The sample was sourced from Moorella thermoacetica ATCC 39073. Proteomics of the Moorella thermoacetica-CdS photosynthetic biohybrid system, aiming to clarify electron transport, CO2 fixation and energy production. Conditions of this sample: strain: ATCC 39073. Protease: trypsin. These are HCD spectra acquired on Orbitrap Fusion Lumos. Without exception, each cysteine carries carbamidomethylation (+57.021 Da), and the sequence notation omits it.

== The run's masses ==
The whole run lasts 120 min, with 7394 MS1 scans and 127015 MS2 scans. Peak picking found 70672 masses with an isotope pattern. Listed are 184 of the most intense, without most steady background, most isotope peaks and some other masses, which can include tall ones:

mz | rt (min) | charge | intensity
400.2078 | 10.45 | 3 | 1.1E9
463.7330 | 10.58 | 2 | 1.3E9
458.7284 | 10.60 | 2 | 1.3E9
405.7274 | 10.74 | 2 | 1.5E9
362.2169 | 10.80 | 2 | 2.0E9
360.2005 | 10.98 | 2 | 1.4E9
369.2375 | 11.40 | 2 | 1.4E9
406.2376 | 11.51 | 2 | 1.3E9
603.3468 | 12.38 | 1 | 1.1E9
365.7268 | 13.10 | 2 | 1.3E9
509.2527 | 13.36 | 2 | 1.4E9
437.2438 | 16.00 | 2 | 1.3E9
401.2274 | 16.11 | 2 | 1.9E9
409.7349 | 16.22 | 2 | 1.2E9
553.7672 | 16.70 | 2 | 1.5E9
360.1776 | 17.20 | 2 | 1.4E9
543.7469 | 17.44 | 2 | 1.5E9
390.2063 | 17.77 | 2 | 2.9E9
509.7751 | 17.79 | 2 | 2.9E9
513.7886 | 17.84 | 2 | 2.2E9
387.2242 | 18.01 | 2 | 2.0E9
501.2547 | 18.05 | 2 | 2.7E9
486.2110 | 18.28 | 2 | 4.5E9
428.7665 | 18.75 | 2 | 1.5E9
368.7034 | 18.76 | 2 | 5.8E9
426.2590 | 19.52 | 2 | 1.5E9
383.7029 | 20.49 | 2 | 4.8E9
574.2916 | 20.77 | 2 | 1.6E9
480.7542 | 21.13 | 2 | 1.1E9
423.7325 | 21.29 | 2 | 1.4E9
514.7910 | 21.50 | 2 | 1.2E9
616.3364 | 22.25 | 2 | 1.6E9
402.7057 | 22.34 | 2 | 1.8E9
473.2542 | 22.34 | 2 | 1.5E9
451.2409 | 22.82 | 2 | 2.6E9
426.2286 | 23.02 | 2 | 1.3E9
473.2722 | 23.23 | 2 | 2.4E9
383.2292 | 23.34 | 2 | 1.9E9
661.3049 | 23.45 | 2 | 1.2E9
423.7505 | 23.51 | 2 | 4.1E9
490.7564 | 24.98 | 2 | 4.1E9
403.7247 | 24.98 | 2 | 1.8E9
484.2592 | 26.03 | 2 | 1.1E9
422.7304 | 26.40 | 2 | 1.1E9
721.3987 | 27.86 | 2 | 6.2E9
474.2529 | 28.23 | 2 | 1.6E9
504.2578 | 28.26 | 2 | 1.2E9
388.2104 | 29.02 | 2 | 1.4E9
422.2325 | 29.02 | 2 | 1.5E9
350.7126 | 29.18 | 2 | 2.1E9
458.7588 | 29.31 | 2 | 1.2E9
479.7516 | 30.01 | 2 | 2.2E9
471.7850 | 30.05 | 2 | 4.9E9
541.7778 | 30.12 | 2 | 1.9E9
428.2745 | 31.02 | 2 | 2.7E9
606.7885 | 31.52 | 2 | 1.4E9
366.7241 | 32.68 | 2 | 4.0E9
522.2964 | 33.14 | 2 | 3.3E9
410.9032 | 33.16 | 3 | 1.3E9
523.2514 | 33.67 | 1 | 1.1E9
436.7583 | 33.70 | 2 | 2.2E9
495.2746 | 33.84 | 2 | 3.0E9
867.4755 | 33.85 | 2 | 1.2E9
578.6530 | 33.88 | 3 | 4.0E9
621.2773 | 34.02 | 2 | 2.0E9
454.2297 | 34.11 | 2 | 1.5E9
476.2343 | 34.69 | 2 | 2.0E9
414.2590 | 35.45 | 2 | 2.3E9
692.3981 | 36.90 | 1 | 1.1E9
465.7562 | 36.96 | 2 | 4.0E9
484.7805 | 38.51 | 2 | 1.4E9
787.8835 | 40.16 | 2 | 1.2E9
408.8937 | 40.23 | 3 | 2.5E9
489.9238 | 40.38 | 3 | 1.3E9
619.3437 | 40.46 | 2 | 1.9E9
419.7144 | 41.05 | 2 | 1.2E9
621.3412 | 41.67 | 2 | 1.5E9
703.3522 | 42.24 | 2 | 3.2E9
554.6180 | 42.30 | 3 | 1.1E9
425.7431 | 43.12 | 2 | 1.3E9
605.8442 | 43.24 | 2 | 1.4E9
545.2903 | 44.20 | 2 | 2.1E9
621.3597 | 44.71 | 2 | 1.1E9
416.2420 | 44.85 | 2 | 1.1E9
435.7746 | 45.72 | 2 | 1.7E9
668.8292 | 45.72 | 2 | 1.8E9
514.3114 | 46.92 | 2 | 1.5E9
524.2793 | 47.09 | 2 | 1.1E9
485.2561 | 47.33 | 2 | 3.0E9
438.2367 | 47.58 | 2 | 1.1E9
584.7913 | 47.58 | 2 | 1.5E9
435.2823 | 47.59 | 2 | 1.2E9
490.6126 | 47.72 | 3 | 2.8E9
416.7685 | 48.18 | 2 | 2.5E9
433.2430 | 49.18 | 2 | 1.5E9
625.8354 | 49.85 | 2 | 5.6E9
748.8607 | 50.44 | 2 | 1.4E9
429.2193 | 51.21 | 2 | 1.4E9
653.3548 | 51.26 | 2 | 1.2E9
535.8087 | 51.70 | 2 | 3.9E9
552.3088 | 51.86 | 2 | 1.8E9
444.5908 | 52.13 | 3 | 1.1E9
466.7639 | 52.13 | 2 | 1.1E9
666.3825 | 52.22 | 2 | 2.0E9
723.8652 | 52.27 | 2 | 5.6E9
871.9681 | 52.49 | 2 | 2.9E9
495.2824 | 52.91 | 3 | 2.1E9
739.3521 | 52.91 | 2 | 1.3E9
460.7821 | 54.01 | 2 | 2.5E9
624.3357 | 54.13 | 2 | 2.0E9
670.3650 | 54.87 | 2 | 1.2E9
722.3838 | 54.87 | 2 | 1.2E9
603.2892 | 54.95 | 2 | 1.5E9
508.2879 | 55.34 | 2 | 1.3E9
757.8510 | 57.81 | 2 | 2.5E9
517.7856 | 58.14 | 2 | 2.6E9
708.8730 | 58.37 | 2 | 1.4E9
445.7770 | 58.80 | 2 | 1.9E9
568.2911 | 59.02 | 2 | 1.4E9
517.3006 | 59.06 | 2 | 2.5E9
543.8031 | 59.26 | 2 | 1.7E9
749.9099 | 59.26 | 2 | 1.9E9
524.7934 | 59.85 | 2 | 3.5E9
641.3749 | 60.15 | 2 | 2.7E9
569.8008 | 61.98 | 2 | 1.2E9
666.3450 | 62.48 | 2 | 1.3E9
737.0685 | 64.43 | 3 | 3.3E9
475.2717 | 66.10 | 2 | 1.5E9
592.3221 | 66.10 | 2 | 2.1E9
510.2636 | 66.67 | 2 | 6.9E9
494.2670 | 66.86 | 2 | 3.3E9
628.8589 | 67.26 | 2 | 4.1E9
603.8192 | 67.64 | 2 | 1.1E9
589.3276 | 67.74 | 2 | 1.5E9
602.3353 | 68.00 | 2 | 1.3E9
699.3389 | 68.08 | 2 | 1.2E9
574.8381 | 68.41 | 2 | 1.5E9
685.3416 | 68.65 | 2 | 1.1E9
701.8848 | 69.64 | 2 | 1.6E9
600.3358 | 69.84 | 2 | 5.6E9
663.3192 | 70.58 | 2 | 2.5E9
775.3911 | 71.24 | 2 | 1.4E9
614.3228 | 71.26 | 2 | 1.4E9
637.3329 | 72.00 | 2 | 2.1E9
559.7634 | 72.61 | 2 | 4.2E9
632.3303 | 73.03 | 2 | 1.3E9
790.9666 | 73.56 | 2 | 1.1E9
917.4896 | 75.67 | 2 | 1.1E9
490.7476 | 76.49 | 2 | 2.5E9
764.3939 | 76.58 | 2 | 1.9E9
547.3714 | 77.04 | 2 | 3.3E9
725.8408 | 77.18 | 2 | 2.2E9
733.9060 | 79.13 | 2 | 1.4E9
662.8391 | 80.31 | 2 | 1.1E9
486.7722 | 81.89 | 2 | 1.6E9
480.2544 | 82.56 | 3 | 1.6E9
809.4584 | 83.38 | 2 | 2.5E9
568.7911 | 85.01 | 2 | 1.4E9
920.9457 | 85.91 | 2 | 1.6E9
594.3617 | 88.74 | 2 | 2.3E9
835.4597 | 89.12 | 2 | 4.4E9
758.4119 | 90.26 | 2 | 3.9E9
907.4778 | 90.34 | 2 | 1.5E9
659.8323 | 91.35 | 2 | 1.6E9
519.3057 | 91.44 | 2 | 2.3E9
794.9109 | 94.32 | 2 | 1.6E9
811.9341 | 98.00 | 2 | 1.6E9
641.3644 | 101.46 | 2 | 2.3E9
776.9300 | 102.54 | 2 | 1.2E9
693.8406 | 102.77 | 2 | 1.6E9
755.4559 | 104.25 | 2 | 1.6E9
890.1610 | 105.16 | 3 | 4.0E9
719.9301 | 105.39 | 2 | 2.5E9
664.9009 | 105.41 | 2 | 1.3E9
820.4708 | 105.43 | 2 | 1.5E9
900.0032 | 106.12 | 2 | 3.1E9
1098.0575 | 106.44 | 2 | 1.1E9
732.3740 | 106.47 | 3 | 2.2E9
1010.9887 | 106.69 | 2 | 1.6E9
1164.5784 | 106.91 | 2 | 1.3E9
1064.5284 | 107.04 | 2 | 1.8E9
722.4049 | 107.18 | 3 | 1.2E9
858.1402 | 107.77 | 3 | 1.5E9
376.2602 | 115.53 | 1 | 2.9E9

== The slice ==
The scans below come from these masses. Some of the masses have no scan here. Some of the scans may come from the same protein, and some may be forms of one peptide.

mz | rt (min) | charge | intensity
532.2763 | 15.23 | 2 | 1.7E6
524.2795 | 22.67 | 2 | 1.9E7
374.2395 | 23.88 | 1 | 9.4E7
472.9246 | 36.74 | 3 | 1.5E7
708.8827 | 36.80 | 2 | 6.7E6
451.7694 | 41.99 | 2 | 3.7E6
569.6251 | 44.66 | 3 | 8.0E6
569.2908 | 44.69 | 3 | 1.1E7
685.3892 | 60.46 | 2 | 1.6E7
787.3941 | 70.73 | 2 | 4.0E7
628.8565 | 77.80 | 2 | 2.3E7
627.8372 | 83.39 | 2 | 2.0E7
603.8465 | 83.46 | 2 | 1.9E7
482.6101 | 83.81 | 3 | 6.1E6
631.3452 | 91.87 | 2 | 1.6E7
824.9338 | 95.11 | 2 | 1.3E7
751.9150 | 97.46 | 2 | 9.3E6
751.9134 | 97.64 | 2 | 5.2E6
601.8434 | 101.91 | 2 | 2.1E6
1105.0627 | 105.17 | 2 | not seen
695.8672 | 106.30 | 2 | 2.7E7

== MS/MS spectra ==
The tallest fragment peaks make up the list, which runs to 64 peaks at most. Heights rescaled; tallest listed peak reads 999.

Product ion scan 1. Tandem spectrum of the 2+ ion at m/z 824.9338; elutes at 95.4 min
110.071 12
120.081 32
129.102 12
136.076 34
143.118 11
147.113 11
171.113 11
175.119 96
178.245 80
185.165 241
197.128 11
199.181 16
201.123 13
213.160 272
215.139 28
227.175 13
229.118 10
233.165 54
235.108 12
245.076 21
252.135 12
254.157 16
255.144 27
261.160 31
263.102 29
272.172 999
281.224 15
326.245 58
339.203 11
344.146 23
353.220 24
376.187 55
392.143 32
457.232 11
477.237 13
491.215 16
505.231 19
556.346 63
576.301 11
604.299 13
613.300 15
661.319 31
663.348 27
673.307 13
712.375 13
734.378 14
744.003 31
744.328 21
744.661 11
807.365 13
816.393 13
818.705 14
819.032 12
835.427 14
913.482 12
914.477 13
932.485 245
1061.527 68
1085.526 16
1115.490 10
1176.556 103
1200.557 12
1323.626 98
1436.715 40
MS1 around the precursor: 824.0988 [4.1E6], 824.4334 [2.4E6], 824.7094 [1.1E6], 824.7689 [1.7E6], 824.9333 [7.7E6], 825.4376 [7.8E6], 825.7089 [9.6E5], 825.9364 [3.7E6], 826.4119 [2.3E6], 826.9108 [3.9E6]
ID: VIIFDEPTAYLDPR
Confidence: very high
Protein: ABC transporter ATP-binding protein (Moth_1219, Q2RJ56)
Peak assignments:
mz,ion
175.119,y1
272.172,y2
663.348,y5
734.378,y6
835.427,y7
932.485,y8
1061.527,y9
1176.556,y10
1323.626,y11
1436.715,y12
213.160,b2
326.245,b3
255.144,y2-NH3
914.477,y8-H2O
185.165,a2
199.181,internal-II-CO
201.123,internal-LD-CO
227.175,internal-II
229.118,internal-LD
233.165,internal-IF-CO
235.108,internal-AY
245.076,internal-DE
261.160,internal-IF
263.102,internal-FD
376.187,internal-IFD
392.143,internal-FDE
505.231,internal-IFDE
661.319,internal-PTAYLD
120.081,imm. F
136.076,imm. Y

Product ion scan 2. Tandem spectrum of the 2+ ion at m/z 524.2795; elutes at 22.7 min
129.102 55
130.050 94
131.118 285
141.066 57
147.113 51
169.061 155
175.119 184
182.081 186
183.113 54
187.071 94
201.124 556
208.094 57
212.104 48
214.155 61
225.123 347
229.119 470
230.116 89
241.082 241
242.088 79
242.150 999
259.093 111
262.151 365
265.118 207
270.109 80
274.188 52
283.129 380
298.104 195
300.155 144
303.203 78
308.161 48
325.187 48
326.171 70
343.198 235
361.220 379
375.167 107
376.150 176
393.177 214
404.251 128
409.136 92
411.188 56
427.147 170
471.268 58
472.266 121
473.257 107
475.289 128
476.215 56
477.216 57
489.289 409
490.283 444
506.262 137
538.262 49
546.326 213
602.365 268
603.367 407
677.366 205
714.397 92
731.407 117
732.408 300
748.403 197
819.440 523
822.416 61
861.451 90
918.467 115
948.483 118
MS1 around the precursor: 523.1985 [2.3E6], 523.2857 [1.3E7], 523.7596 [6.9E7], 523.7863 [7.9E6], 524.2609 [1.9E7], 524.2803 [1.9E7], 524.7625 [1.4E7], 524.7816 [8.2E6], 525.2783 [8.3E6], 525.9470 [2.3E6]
ID: VEAAMAATGVK
Confidence: very high
Protein: ABC transporter ATP-binding protein (Moth_1219, Q2RJ56)
Peak assignments:
mz,ion
147.113,y1
303.203,y3
404.251,y4
475.289,y5
546.326,y6
677.366,y7
748.403,y8
819.440,y9
948.483,y10
229.119,b2
300.155,b3
129.102,y1-H2O
201.124,a2
212.104,internal-ATG-H2O
230.116,internal-ATG
375.167,internal-MAAT

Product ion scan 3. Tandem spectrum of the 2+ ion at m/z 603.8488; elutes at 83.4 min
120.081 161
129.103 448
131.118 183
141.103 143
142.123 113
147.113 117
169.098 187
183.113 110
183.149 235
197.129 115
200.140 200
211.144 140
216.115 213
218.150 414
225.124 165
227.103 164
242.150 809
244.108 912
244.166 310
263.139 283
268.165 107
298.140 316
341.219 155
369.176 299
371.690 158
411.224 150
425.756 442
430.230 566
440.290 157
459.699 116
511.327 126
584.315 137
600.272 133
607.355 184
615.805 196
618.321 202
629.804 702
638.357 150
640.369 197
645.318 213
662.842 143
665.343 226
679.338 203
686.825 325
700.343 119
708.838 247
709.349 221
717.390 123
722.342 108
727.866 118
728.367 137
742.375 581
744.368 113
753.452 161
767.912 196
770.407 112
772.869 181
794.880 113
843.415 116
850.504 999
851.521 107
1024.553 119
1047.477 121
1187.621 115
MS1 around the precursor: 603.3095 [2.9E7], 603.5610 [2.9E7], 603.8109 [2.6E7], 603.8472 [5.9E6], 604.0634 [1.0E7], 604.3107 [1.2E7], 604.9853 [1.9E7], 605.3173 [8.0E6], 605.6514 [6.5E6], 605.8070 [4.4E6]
ID: GWLPLEAPVPK
Confidence: very high
Protein: ABC transporter ATP-binding protein (Moth_1219, Q2RJ56)
Peak assignments:
mz,ion
147.113,y1
244.166,y2
440.290,y4
511.327,y5
640.369,y6
753.452,y7
850.504,y8
425.756,y8^2
244.108,b2
129.103,y1-H2O
216.115,a2
268.165,internal-APV
298.140,internal-EAP
411.224,internal-PLEA

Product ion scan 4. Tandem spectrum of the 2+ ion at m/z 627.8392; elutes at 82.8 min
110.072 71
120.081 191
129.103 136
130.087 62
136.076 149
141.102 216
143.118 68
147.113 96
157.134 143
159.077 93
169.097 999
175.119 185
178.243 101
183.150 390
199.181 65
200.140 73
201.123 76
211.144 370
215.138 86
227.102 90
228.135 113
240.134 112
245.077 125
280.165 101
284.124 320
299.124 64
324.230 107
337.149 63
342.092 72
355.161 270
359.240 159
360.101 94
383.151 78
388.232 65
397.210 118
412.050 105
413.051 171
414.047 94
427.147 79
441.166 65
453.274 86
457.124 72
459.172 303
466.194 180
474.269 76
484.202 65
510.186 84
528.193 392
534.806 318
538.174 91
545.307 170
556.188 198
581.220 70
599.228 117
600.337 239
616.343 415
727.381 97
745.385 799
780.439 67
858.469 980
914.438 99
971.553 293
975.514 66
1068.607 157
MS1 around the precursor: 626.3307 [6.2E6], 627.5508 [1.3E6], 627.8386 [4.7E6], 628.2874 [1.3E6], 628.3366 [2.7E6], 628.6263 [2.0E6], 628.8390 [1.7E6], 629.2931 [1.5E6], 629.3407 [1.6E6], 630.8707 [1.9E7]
ID: DAPLLEAADLAR
Confidence: very high
Protein: ABC transporter ATP-binding protein (Moth_1219, Q2RJ56)
Peak assignments:
mz,ion
175.119,y1
359.240,y3
474.269,y4
545.307,y5
616.343,y6
745.385,y7
858.469,y8
971.553,y9
1068.607,y10
534.806,y10^2
284.124,b3
397.210,b4
727.381,y7-H2O
159.077,a2
324.230,internal-PLL
453.274,internal-PLLE

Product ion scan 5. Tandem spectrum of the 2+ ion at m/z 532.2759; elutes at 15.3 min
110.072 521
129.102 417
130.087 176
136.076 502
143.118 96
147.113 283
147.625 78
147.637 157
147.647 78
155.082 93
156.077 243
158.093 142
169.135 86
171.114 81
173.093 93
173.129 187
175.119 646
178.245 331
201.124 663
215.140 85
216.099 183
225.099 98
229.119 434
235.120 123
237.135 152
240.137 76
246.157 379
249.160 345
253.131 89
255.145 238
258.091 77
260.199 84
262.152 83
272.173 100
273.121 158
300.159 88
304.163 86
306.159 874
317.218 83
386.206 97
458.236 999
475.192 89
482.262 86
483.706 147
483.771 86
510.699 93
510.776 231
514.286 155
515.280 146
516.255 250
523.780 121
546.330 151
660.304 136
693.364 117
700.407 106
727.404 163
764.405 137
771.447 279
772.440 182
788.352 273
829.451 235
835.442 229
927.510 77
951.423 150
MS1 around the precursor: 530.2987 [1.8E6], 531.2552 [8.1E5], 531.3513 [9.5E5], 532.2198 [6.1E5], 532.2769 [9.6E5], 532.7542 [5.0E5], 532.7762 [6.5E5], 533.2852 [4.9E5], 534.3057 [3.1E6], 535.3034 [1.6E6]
Compared with scan 2, this peptide measures about 15.99 Da heavier. Recurring here: scan 2's b2, b3, y1 and y6. Moved by the same mass: that scan's y7 to 693.364, y8 to 764.405, y9 to 835.442.
ID: VEAAM[Oxidation]AATGVK
Confidence: very high
Protein: ABC transporter ATP-binding protein (Moth_1219, Q2RJ56)
Peak assignments:
mz,ion
147.113,y1
546.330,y6
693.364,y7
764.405,y8
835.442,y9
229.119,b2
300.159,b3
660.304,b7
129.102,y1-H2O
130.087,y1-NH3
700.407,y8-CH4SO
771.447,y9-CH4SO
201.124,a2

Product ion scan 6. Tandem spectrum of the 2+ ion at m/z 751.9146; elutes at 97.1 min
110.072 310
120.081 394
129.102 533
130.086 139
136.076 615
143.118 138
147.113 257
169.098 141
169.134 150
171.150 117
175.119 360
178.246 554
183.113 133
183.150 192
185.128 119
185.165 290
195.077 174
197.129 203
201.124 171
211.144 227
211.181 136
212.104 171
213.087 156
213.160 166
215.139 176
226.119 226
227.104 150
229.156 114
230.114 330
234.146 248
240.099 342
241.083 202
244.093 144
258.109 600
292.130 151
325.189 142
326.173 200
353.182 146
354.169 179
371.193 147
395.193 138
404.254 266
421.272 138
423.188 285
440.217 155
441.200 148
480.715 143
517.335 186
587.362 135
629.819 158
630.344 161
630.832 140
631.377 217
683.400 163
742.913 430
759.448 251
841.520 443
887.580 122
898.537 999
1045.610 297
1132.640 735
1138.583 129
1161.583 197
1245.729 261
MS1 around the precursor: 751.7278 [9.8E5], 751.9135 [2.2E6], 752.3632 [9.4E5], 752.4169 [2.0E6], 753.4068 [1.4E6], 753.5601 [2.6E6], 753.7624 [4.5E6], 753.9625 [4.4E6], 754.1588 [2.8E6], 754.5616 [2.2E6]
ID: QEISFGPLNLGLSK
Confidence: very high
Protein: ABC transporter ATP-binding protein (Moth_1219, Q2RJ56)
Peak assignments:
mz,ion
147.113,y1
234.146,y2
404.254,y4
517.335,y5
631.377,y6
841.520,y8
898.537,y9
1045.610,y10
1132.640,y11
1245.729,y12
258.109,b2
371.193,b3
129.102,y1-H2O
130.086,y1-NH3
240.099,b2-H2O
241.083,b2-NH3
353.182,b3-H2O
354.169,b3-NH3
440.217,b4-H2O
441.200,b4-NH3
1138.583,b11-H2O
230.114,a2
742.913,precursor-H2O^2
183.113,internal-IS-H2O
183.150,internal-PL-CO
201.124,internal-IS
211.144,internal-PL
292.130,internal-SFG
325.189,internal-PLN
120.081,imm. F

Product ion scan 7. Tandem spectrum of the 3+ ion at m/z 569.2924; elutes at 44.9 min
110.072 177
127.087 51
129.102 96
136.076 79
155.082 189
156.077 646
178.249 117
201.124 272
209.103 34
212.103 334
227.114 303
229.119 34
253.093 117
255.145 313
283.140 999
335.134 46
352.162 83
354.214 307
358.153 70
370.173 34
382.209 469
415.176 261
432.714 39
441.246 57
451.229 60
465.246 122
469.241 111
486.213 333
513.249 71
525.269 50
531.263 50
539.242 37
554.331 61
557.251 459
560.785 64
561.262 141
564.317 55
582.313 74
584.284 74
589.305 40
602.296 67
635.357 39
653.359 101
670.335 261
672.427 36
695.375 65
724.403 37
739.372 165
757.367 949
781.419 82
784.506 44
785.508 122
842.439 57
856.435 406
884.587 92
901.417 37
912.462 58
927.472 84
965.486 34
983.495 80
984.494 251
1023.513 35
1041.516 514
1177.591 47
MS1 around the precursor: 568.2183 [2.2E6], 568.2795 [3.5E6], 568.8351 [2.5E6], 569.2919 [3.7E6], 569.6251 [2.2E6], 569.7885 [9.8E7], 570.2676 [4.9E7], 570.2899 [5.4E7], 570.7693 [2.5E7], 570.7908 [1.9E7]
ID: DLGDKPTHFLSYGQK
Confidence: high
Protein: ABC transporter ATP-binding protein (Moth_1219, Q2RJ56)
Peak assignments:
mz,ion
695.375,y6
842.439,y7
1177.591,y10
589.305,y10^2
653.359,y11^2
739.372,y13^2
229.119,b2
432.714,b8^2
129.102,y1-H2O
201.124,a2
110.072,imm. H
136.076,imm. Y

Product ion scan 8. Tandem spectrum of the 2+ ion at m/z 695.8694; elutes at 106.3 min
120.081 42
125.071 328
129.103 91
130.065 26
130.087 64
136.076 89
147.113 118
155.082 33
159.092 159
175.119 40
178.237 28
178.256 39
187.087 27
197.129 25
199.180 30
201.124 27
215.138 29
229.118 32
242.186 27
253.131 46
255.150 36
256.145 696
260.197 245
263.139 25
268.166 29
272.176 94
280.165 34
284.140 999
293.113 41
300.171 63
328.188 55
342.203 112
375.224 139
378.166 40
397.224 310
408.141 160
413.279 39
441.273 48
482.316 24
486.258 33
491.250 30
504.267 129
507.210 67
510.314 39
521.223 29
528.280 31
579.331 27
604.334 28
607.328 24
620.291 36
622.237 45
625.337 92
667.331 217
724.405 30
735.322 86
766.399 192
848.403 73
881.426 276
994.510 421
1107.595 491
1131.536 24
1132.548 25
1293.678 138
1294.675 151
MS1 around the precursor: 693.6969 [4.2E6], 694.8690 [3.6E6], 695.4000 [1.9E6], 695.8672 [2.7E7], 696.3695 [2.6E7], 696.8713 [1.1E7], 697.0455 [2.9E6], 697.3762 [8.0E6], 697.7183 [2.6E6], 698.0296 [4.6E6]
ID: PWLLDVYEDLK
Confidence: very high
Protein: ABC transporter ATP-binding protein (Moth_1219, Q2RJ56)
Peak assignments:
mz,ion
147.113,y1
260.197,y2
375.224,y3
504.267,y4
667.331,y5
766.399,y6
881.426,y7
994.510,y8
1107.595,y9
1293.678,y10
284.140,b2
397.224,b3
510.314,b4
625.337,b5
724.405,b6
1131.536,b9
129.103,y1-H2O
130.087,y1-NH3
242.186,y2-H2O
486.258,y4-H2O
607.328,b5-H2O
256.145,a2
482.316,a4
201.124,internal-LD-CO
229.118,internal-LD
263.139,internal-VY
272.176,internal-WL-CO
293.113,internal-YE
300.171,internal-WL
328.188,internal-LDV
342.203,internal-LLD
378.166,internal-DVY
408.141,internal-YED
441.273,internal-LLDV
491.250,internal-LDVY
507.210,internal-DVYE
521.223,internal-YEDL
528.280,internal-WLLD
136.076,imm. Y
159.092,imm. W
1132.548,b9 M+1
1294.675,y10 M+1

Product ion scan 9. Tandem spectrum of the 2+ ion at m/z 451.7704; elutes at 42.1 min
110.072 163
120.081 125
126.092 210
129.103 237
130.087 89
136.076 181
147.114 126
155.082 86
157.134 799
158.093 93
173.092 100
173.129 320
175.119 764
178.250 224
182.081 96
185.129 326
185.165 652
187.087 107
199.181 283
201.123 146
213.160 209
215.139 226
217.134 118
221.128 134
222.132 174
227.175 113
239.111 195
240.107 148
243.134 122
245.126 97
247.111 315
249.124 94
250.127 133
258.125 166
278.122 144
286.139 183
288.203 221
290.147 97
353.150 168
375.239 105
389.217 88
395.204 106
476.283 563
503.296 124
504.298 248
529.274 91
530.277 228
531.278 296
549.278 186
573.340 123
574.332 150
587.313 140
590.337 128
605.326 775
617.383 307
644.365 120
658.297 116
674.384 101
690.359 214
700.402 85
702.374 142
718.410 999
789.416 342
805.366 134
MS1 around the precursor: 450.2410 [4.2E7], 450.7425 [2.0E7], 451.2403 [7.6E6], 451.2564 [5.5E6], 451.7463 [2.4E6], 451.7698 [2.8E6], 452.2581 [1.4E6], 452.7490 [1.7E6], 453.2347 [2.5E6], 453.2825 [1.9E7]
ID: ALLETISR
Confidence: very high
Protein: ABC transporter ATP-binding protein (Moth_1219, Q2RJ56)
Peak assignments:
mz,ion
175.119,y1
375.239,y3
476.283,y4
605.326,y5
718.410,y6
185.129,b2
158.093,y1-NH3
245.126,y2-NH3
587.313,y5-H2O
700.402,y6-H2O
157.134,a2

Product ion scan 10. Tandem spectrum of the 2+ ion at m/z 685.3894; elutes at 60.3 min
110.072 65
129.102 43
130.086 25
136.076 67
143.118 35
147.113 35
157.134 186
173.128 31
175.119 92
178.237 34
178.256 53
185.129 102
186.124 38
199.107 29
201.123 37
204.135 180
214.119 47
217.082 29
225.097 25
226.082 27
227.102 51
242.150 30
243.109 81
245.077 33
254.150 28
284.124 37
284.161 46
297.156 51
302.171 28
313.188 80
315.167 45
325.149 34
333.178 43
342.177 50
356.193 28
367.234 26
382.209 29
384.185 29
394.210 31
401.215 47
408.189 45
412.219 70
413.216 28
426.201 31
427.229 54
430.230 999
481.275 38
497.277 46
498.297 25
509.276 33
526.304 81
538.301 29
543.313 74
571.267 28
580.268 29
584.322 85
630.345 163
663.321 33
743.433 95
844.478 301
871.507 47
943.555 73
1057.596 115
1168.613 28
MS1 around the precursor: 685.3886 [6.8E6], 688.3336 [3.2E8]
ID: ALQNVTLSIPEGK
Confidence: very high
Protein: ABC transporter ATP-binding protein (Moth_1219, Q2RJ56)
Peak assignments:
mz,ion
147.113,y1
204.135,y2
333.178,y3
430.230,y4
543.313,y5
630.345,y6
743.433,y7
844.478,y8
943.555,y9
1057.596,y10
185.129,b2
313.188,b3
427.229,b4
526.304,b5
129.102,y1-H2O
130.086,y1-NH3
186.124,y2-H2O
315.167,y3-H2O
412.219,y4-H2O
1168.613,y11-NH3
584.322,y11-H2O^2
509.276,b5-NH3
157.134,a2
173.128,internal-VT-CO
199.107,internal-PE-CO
201.123,internal-VT
214.119,internal-NV
227.102,internal-PE
242.150,internal-LQ
243.109,internal-QN
284.124,internal-PEG
284.161,internal-TLS-H2O
302.171,internal-TLS
342.177,internal-QNV
356.193,internal-LQN

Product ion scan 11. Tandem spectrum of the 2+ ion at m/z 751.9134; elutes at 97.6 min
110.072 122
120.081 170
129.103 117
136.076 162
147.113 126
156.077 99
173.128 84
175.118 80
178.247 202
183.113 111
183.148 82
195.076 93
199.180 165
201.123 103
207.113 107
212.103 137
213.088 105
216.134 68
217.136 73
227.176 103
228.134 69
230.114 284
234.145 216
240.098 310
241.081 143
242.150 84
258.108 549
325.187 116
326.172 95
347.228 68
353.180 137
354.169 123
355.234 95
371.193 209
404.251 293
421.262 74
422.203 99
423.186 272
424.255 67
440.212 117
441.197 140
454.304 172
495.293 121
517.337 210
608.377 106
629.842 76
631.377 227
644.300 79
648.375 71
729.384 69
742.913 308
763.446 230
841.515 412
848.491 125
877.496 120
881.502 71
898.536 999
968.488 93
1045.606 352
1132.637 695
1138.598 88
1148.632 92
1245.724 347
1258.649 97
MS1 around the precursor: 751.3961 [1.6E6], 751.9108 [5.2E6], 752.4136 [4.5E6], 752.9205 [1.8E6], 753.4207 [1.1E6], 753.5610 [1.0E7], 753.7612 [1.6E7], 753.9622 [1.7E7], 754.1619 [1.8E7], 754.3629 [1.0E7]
Same precursor as scan 6. Shared peaks include scan 6's y4, y5, y6, y8, y9, y10, y11 and y12.
ID: QEISFGPLNLGLSK
Confidence: very high
Protein: ABC transporter ATP-binding protein (Moth_1219, Q2RJ56)
Peak assignments:
mz,ion
147.113,y1
234.145,y2
347.228,y3
404.251,y4
517.337,y5
631.377,y6
841.515,y8
421.262,y8^2
898.536,y9
1045.606,y10
1132.637,y11
1245.724,y12
258.108,b2
371.193,b3
129.103,y1-H2O
216.134,y2-H2O
881.502,y9-NH3
240.098,b2-H2O
241.081,b2-NH3
353.180,b3-H2O
354.169,b3-NH3
440.212,b4-H2O
441.197,b4-NH3
644.300,b6-H2O
968.488,b9-H2O
1138.598,b11-H2O
230.114,a2
742.913,precursor-H2O^2
173.128,internal-IS-CO
183.113,internal-IS-H2O
201.123,internal-IS
228.134,internal-LN
325.187,internal-PLN
495.293,internal-PLNLG
608.377,internal-PLNLGL
120.081,imm. F

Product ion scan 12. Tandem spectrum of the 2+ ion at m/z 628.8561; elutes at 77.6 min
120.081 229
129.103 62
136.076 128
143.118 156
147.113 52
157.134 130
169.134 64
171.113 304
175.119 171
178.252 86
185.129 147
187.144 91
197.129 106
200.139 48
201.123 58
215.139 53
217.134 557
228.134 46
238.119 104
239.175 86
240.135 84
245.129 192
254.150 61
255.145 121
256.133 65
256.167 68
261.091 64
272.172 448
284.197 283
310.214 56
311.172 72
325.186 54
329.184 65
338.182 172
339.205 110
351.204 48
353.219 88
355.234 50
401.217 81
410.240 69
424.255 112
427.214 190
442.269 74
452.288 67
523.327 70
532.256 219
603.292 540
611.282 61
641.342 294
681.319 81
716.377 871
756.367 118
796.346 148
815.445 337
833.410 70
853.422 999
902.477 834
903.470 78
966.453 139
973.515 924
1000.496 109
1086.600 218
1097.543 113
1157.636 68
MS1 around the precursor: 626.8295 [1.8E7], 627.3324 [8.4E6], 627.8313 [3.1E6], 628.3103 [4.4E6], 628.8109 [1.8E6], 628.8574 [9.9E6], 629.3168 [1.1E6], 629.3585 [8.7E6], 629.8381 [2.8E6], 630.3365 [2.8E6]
ID: VAIASVLAMEPR
Confidence: very high
Protein: ABC transporter ATP-binding protein (Moth_1219, Q2RJ56)
Peak assignments:
mz,ion
175.119,y1
272.172,y2
401.217,y3
532.256,y4
603.292,y5
716.377,y6
815.445,y7
902.477,y8
973.515,y9
1086.600,y10
1157.636,y11
171.113,b2
284.197,b3
355.234,b4
442.269,b5
255.145,y2-NH3
424.255,b5-H2O
523.327,b6-H2O
143.118,a2
157.134,internal-AI-CO
185.129,internal-AI
256.167,internal-AIA
261.091,internal-ME
Probable co-eluting peptide: GTPFPDGYVFR/2 at m/z 628.31, with y5 641.342, y6 756.367, y7 853.422, y8 1000.496, y9 1097.543

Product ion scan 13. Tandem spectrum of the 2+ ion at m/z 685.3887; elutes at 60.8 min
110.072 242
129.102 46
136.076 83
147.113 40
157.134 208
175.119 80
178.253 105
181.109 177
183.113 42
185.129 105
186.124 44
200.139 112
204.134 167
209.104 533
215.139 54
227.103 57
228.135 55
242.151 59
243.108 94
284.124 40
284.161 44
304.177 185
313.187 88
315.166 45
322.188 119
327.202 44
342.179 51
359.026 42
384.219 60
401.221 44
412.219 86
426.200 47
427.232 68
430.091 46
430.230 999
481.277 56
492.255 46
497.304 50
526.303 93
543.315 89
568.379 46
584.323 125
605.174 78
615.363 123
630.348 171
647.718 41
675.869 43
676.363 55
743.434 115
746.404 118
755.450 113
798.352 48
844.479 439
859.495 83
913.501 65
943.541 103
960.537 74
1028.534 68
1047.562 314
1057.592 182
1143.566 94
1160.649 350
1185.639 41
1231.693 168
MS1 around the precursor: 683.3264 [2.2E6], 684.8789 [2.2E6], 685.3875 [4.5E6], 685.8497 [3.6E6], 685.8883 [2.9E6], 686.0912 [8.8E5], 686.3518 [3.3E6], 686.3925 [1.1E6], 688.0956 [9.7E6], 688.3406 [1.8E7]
The same precursor as scan 10. Recurring here: scan 10's y2, y4, y5, y6, y7, y8, y9 and y10.
ID: ALQNVTLSIPEGK
Confidence: very high
Protein: ABC transporter ATP-binding protein (Moth_1219, Q2RJ56)
Peak assignments:
mz,ion
147.113,y1
204.134,y2
430.230,y4
543.315,y5
630.348,y6
743.434,y7
844.479,y8
943.541,y9
1057.592,y10
1185.639,y11
185.129,b2
313.187,b3
427.232,b4
526.303,b5
129.102,y1-H2O
186.124,y2-H2O
315.166,y3-H2O
412.219,y4-H2O
584.323,y11-H2O^2
157.134,a2
215.139,internal-TL
227.103,internal-PE
242.151,internal-LQ
243.108,internal-QN
284.124,internal-PEG
342.179,internal-QNV

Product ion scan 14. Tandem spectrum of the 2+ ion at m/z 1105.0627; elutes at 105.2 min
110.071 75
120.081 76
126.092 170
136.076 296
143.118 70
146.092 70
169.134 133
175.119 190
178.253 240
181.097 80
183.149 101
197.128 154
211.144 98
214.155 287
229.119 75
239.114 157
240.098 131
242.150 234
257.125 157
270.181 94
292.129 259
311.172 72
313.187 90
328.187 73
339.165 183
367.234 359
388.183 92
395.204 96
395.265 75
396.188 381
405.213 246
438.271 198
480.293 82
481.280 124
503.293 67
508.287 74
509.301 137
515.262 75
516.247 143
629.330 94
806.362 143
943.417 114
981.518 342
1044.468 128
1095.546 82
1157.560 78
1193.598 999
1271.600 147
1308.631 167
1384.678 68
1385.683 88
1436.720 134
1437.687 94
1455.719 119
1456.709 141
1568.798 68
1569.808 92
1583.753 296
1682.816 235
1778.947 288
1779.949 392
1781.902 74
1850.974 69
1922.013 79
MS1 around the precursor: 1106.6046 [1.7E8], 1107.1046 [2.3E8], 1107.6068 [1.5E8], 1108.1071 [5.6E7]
ID: QQVGIVFQDPDSMLFAASVR selected as M+1
Confidence: high
Protein: ABC transporter ATP-binding protein (Moth_1219, Q2RJ56)
Peak assignments:
mz,ion
175.119,y1
503.293,y5
981.518,y9
1193.598,y11
1308.631,y12
1583.753,y14
1682.816,y15
257.125,b2
239.114,b2-H2O
240.098,b2-NH3
339.165,b3-NH3
395.204,b4-H2O
396.188,b4-NH3
508.287,b5-H2O
1095.546,precursor-H2O^2
270.181,internal-VGI
120.081,imm. F

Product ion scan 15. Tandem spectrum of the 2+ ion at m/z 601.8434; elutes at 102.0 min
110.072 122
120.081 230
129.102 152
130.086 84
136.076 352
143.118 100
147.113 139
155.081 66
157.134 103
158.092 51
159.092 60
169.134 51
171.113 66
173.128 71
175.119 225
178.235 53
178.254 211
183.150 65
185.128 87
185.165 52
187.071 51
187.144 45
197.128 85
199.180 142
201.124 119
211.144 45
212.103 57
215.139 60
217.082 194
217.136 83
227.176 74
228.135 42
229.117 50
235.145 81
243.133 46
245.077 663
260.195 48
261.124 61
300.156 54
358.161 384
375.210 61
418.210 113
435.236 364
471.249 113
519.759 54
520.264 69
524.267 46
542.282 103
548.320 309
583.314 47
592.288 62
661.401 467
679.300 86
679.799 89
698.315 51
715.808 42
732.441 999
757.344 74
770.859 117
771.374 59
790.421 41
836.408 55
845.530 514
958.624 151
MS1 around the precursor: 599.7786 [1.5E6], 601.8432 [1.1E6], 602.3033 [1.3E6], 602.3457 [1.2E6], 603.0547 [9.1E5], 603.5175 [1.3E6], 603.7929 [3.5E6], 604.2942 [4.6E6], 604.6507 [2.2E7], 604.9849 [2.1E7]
ID: DELLALIPYR
Confidence: very high
Protein: ABC transporter ATP-binding protein (Moth_1219, Q2RJ56)
Peak assignments:
mz,ion
175.119,y1
435.236,y3
548.320,y4
661.401,y5
732.441,y6
845.530,y7
245.077,b2
358.161,b3
471.249,b4
542.282,b5
158.092,y1-NH3
418.210,y3-NH3
524.267,b5-H2O
217.082,a2
157.134,internal-LA-CO
183.150,internal-IP-CO
185.128,internal-LA
199.180,internal-LL-CO
211.144,internal-IP
215.139,internal-EL-CO
227.176,internal-LL
243.133,internal-EL
261.124,internal-PY
136.076,imm. Y

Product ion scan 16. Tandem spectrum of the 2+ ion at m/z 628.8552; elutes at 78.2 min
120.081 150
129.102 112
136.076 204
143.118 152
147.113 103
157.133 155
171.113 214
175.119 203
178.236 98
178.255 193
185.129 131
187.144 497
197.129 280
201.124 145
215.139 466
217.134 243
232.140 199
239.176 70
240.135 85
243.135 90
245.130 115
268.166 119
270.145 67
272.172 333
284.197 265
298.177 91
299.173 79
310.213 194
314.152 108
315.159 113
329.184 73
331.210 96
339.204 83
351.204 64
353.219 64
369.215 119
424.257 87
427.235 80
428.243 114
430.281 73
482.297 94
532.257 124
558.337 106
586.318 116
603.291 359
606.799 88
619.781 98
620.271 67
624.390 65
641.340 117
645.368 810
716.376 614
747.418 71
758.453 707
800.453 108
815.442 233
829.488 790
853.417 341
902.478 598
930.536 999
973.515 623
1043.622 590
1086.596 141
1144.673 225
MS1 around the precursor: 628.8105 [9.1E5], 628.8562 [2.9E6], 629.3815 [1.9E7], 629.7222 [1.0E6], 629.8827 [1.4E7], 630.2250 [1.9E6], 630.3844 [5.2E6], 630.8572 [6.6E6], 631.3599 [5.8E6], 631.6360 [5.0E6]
Same precursor as scan 12. Recurring here: scan 12's y2, y4, y5, y6, y7, y8, y9 and y10.
ID: VAIASVLAMEPR
Confidence: very high
Protein: ABC transporter ATP-binding protein (Moth_1219, Q2RJ56)
Peak assignments:
mz,ion
175.119,y1
272.172,y2
532.257,y4
603.291,y5
716.376,y6
815.442,y7
902.478,y8
973.515,y9
1086.596,y10
171.113,b2
284.197,b3
424.257,b5-H2O
143.118,a2
Probable co-eluting peptide: ITLTAISQVVGR/2 at m/z 629.38, with b2 215.139, y2 232.140, y3 331.210, y4 430.281, y5 558.337, y6 645.368, y7 758.453, y8 829.488, y9 930.536, y10 1043.622, y11 1144.673

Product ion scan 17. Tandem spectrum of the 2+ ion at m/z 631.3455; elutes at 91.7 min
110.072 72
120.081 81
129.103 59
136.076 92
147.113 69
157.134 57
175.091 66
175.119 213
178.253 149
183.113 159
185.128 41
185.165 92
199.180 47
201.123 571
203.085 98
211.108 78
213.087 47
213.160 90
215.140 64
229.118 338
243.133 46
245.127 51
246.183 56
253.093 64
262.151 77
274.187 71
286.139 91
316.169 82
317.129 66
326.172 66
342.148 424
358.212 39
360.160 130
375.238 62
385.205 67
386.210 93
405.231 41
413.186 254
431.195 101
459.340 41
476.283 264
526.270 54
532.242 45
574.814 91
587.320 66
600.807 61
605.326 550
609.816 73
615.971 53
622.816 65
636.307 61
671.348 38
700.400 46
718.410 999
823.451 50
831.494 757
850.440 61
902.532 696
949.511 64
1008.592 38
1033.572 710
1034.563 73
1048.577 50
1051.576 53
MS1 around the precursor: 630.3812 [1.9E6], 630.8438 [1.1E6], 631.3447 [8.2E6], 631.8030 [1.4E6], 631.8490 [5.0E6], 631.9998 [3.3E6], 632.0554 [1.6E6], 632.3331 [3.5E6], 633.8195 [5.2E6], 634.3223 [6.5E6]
Against scan 9, this peptide measures about 359.15 Da heavier. The peaks in common include scan 9's y1, y3, y4, y5 and y6.
ID: EVMALLETISR
Confidence: very high
Protein: ABC transporter ATP-binding protein (Moth_1219, Q2RJ56)
Peak assignments:
mz,ion
175.119,y1
262.151,y2
375.238,y3
476.283,y4
605.326,y5
718.410,y6
831.494,y7
902.532,y8
1033.572,y9
229.118,b2
360.160,b3
431.195,b4
245.127,y2-NH3
358.212,y3-NH3
587.320,y5-H2O
700.400,y6-H2O
211.108,b2-H2O
342.148,b3-H2O
413.186,b4-H2O
526.270,b5-H2O
201.123,a2
157.134,internal-AL-CO
175.091,internal-MA-CO
185.128,internal-AL
203.085,internal-MA
215.140,internal-TI
243.133,internal-LE
316.169,internal-MAL

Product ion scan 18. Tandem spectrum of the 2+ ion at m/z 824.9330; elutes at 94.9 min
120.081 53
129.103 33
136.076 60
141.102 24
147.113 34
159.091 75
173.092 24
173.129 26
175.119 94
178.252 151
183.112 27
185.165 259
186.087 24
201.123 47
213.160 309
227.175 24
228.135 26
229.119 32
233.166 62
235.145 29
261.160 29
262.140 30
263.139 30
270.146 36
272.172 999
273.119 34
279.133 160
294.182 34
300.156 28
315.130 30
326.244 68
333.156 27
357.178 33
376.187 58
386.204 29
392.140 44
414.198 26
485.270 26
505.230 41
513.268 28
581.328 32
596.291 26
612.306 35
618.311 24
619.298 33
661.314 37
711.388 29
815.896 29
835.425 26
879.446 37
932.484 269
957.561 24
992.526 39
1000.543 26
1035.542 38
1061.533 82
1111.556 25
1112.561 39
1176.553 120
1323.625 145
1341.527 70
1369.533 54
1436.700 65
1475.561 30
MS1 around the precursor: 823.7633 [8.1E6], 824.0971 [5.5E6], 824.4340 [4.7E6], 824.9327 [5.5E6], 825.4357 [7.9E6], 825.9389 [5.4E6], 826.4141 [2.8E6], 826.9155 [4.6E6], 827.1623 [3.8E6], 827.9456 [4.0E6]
The same precursor as scan 1. The peaks in common include that scan's y1, y2, y7, y8, y9, y10, y11 and y12.
ID: VIIFDEPTAYLDPR
Confidence: very high
Protein: ABC transporter ATP-binding protein (Moth_1219, Q2RJ56)
Peak assignments:
mz,ion
175.119,y1
272.172,y2
835.425,y7
932.484,y8
1061.533,y9
1176.553,y10
1323.625,y11
1436.700,y12
213.160,b2
326.244,b3
185.165,a2
173.092,internal-TA
201.123,internal-LD-CO
227.175,internal-II
229.119,internal-LD
233.166,internal-IF-CO
261.160,internal-IF
270.146,internal-PTA
376.187,internal-IFD
505.230,internal-IFDE
120.081,imm. F
136.076,imm. Y

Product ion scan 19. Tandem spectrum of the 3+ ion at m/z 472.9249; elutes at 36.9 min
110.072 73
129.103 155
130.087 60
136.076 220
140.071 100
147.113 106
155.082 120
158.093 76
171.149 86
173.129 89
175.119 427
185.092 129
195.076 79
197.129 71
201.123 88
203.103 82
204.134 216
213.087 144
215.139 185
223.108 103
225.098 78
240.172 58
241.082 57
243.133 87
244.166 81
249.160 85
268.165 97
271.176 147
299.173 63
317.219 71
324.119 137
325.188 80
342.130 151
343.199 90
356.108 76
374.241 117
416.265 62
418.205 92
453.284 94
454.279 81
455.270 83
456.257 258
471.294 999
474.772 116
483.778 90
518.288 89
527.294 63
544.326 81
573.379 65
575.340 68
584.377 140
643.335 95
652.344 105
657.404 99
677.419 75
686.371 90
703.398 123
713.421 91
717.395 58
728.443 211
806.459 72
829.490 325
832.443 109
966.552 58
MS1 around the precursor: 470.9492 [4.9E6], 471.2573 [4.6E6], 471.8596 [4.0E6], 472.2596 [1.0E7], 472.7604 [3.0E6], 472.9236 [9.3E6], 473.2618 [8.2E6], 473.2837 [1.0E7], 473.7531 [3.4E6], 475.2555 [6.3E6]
ID: ISYSHTALQQLR
Confidence: very high
Protein: ABC transporter ATP-binding protein (Moth_1219, Q2RJ56)
Peak assignments:
mz,ion
175.119,y1
416.265,y3
544.326,y4
657.404,y5
728.443,y6
829.490,y7
966.552,y8
483.778,y8^2
527.294,y9^2
652.344,y11^2
201.123,b2
158.093,y1-NH3
271.176,y2-NH3
474.772,y8-H2O^2
518.288,y9-H2O^2
643.335,y11-H2O^2
173.129,a2
110.072,imm. H
136.076,imm. Y
Probable co-eluting peptide: ETELPGIGK/2 at m/z 472.26, with y1 147.113, y2 204.134, y3 317.219, y4 374.241, y5 471.294, y6 584.377, y7 713.421

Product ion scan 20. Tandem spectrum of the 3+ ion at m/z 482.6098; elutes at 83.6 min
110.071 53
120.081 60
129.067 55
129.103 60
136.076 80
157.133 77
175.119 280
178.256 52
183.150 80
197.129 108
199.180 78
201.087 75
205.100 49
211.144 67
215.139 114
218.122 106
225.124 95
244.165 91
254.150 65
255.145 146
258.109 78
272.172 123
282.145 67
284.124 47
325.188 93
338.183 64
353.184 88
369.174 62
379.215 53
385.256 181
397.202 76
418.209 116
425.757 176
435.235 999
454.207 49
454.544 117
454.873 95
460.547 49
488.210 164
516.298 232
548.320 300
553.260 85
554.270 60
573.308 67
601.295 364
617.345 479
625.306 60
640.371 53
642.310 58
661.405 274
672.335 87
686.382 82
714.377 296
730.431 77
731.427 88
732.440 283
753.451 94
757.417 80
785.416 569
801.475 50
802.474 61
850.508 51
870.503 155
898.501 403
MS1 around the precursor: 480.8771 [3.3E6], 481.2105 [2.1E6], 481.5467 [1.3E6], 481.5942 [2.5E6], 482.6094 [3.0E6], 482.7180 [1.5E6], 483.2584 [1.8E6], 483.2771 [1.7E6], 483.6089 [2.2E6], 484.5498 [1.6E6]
Against scan 15, this peptide measures about 243.14 Da heavier. The peaks in common include that scan's y1, y3, y4, y5 and y6. Shifted by that mass: that scan's b2 to 488.210 (b4 here), b3 to 601.295 (b5 here), b4 to 714.377 (b6 here), b5 to 785.416 (b7 here).
ID: SRDELLALIPYR
Confidence: very high
Protein: ABC transporter ATP-binding protein (Moth_1219, Q2RJ56)
Peak assignments:
mz,ion
175.119,y1
338.183,y2
435.235,y3
218.122,y3^2
548.320,y4
661.405,y5
732.440,y6
488.210,b4
601.295,b5
714.377,b6
785.416,b7
898.501,b8
418.209,y3-NH3
686.382,a6
757.417,a7
870.503,a8
183.150,internal-IP-CO
211.144,internal-IP
136.076,imm. Y

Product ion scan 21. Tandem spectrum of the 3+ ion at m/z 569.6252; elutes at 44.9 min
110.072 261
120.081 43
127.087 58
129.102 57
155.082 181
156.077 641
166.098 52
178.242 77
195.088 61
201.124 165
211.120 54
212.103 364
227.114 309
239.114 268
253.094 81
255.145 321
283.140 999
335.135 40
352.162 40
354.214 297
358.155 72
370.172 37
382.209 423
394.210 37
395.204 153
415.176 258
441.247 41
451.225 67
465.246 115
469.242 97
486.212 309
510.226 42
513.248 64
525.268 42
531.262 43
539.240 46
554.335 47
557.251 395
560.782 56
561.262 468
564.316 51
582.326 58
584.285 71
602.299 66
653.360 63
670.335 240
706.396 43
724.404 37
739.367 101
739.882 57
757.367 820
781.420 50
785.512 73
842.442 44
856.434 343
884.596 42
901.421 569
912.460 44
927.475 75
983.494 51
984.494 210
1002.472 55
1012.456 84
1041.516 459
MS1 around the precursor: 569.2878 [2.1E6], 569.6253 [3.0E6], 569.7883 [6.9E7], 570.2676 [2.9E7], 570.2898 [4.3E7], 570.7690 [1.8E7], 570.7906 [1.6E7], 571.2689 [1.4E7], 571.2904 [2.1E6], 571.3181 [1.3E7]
ID: DLGDKPTHFLSYGQK selected as M+1
Confidence: very low
Also possible: MPGDLPGLARRACHR - very low
Protein: ABC transporter ATP-binding protein (Moth_1219, Q2RJ56), if the peptide is right
Peak assignments (first sequence):
mz,ion
842.442,y7
653.360,y11^2
739.367,y13^2
129.102,y1-H2O
201.124,a2
110.072,imm. H
120.081,imm. F

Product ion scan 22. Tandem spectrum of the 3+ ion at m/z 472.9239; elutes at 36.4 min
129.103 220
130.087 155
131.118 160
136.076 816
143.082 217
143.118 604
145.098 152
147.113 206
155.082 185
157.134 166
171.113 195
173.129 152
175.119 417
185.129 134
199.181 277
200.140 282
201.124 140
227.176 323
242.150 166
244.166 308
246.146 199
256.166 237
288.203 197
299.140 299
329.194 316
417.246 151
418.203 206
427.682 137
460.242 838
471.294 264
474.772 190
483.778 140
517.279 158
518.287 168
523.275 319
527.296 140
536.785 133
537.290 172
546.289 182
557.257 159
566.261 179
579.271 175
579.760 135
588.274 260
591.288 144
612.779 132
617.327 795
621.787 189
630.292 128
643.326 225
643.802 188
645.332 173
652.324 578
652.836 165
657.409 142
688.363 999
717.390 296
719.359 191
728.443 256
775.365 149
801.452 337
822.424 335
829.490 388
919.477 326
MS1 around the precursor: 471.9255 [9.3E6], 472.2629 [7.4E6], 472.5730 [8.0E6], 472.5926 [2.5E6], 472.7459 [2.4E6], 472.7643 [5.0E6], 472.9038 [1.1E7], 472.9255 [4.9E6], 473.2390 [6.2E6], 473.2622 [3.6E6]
The same precursor as scan 19 and at about the same time. Recurring here: that scan's b2, y1, y5, y6, y7, y8^2 and y9^2.
ID: ISYSHTALQQLR
Confidence: very high
Protein: ABC transporter ATP-binding protein (Moth_1219, Q2RJ56)
Peak assignments:
mz,ion
175.119,y1
288.203,y2
657.409,y5
728.443,y6
829.490,y7
483.778,y8^2
527.296,y9^2
201.124,b2
588.274,b5
474.772,y8-H2O^2
518.287,y9-H2O^2
173.129,a2
136.076,imm. Y
Probable co-eluting peptide: AALAAELER/2 at m/z 472.26, with b2 143.082, b3 256.166, y3 417.246, y4 546.289, y5 617.327, y6 688.363, y7 801.452

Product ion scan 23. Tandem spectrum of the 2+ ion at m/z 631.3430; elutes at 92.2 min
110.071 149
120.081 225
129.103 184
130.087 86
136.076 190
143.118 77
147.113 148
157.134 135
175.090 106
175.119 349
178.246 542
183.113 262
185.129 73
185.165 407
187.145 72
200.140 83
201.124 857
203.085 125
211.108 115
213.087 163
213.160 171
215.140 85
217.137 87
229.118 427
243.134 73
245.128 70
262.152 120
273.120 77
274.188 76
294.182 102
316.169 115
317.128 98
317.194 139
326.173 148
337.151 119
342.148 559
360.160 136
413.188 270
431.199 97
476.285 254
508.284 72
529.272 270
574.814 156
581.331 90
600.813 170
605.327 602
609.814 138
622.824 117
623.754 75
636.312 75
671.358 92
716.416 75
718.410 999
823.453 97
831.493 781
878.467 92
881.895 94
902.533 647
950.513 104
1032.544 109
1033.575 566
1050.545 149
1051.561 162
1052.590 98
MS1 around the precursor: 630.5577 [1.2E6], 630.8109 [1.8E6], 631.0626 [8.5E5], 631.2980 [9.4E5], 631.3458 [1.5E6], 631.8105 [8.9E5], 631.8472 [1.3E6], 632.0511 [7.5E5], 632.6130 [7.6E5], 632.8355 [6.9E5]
The same precursor as scan 17. Recurring here: scan 17's y1, y2, y4, y5, y6, y7, y8 and y9.
ID: EVMALLETISR
Confidence: very high
Protein: ABC transporter ATP-binding protein (Moth_1219, Q2RJ56)
Peak assignments:
mz,ion
175.119,y1
262.152,y2
476.285,y4
605.327,y5
718.410,y6
831.493,y7
902.533,y8
1033.575,y9
229.118,b2
360.160,b3
431.199,b4
245.128,y2-NH3
508.284,y9-H2O^2
211.108,b2-H2O
342.148,b3-H2O
413.188,b4-H2O
201.124,a2
157.134,internal-AL-CO
175.090,internal-MA-CO
185.129,internal-AL
187.145,internal-TI-CO
203.085,internal-MA
215.140,internal-TI
243.134,internal-LE
316.169,internal-MAL

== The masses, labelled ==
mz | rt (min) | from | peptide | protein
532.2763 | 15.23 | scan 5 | VEAAM[Oxidation]AATGVK | ABC transporter ATP-binding protein (Q2RJ56)
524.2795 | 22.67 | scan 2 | VEAAMAATGVK | ABC transporter ATP-binding protein (Q2RJ56)
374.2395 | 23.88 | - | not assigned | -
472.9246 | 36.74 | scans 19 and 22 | ISYSHTALQQLR | ABC transporter ATP-binding protein (Q2RJ56)
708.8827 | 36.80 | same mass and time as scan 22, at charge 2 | ISYSHTALQQLR | ABC transporter ATP-binding protein (Q2RJ56)
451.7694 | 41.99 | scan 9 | ALLETISR | ABC transporter ATP-binding protein (Q2RJ56)
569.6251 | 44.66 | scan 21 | DLGDKPTHFLSYGQK selected as M+1 (only a guess) | ABC transporter ATP-binding protein (Q2RJ56), if the peptide is right
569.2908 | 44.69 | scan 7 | DLGDKPTHFLSYGQK | ABC transporter ATP-binding protein (Q2RJ56)
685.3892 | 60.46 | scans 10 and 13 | ALQNVTLSIPEGK | ABC transporter ATP-binding protein (Q2RJ56)
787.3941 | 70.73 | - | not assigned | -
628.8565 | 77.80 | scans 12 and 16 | VAIASVLAMEPR | ABC transporter ATP-binding protein (Q2RJ56)
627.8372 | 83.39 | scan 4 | DAPLLEAADLAR | ABC transporter ATP-binding protein (Q2RJ56)
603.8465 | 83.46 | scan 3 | GWLPLEAPVPK | ABC transporter ATP-binding protein (Q2RJ56)
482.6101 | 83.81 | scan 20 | SRDELLALIPYR | ABC transporter ATP-binding protein (Q2RJ56)
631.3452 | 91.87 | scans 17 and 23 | EVMALLETISR | ABC transporter ATP-binding protein (Q2RJ56)
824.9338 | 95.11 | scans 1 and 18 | VIIFDEPTAYLDPR | ABC transporter ATP-binding protein (Q2RJ56)
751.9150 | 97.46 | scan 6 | QEISFGPLNLGLSK | ABC transporter ATP-binding protein (Q2RJ56)
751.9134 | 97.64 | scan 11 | QEISFGPLNLGLSK | ABC transporter ATP-binding protein (Q2RJ56)
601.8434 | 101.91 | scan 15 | DELLALIPYR | ABC transporter ATP-binding protein (Q2RJ56)
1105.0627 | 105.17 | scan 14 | QQVGIVFQDPDSMLFAASVR selected as M+1 | ABC transporter ATP-binding protein (Q2RJ56)
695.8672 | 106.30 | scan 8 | PWLLDVYEDLK | ABC transporter ATP-binding protein (Q2RJ56)

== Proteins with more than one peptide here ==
- Scans 1, 2, 3, 4, 5, 6, 7, 8, 9, 10, 11, 12, 13, 14, 15, 16, 17, 18, 19, 20, 22 and 23: 15 peptides of ABC transporter ATP-binding protein (Moth_1219, Q2RJ56). These scans cover residues 20-32, 69-114, 121-146, 149-174, 178-188, 230-252 and 255-277 of its 284 residues. Scan 21 may belong here too.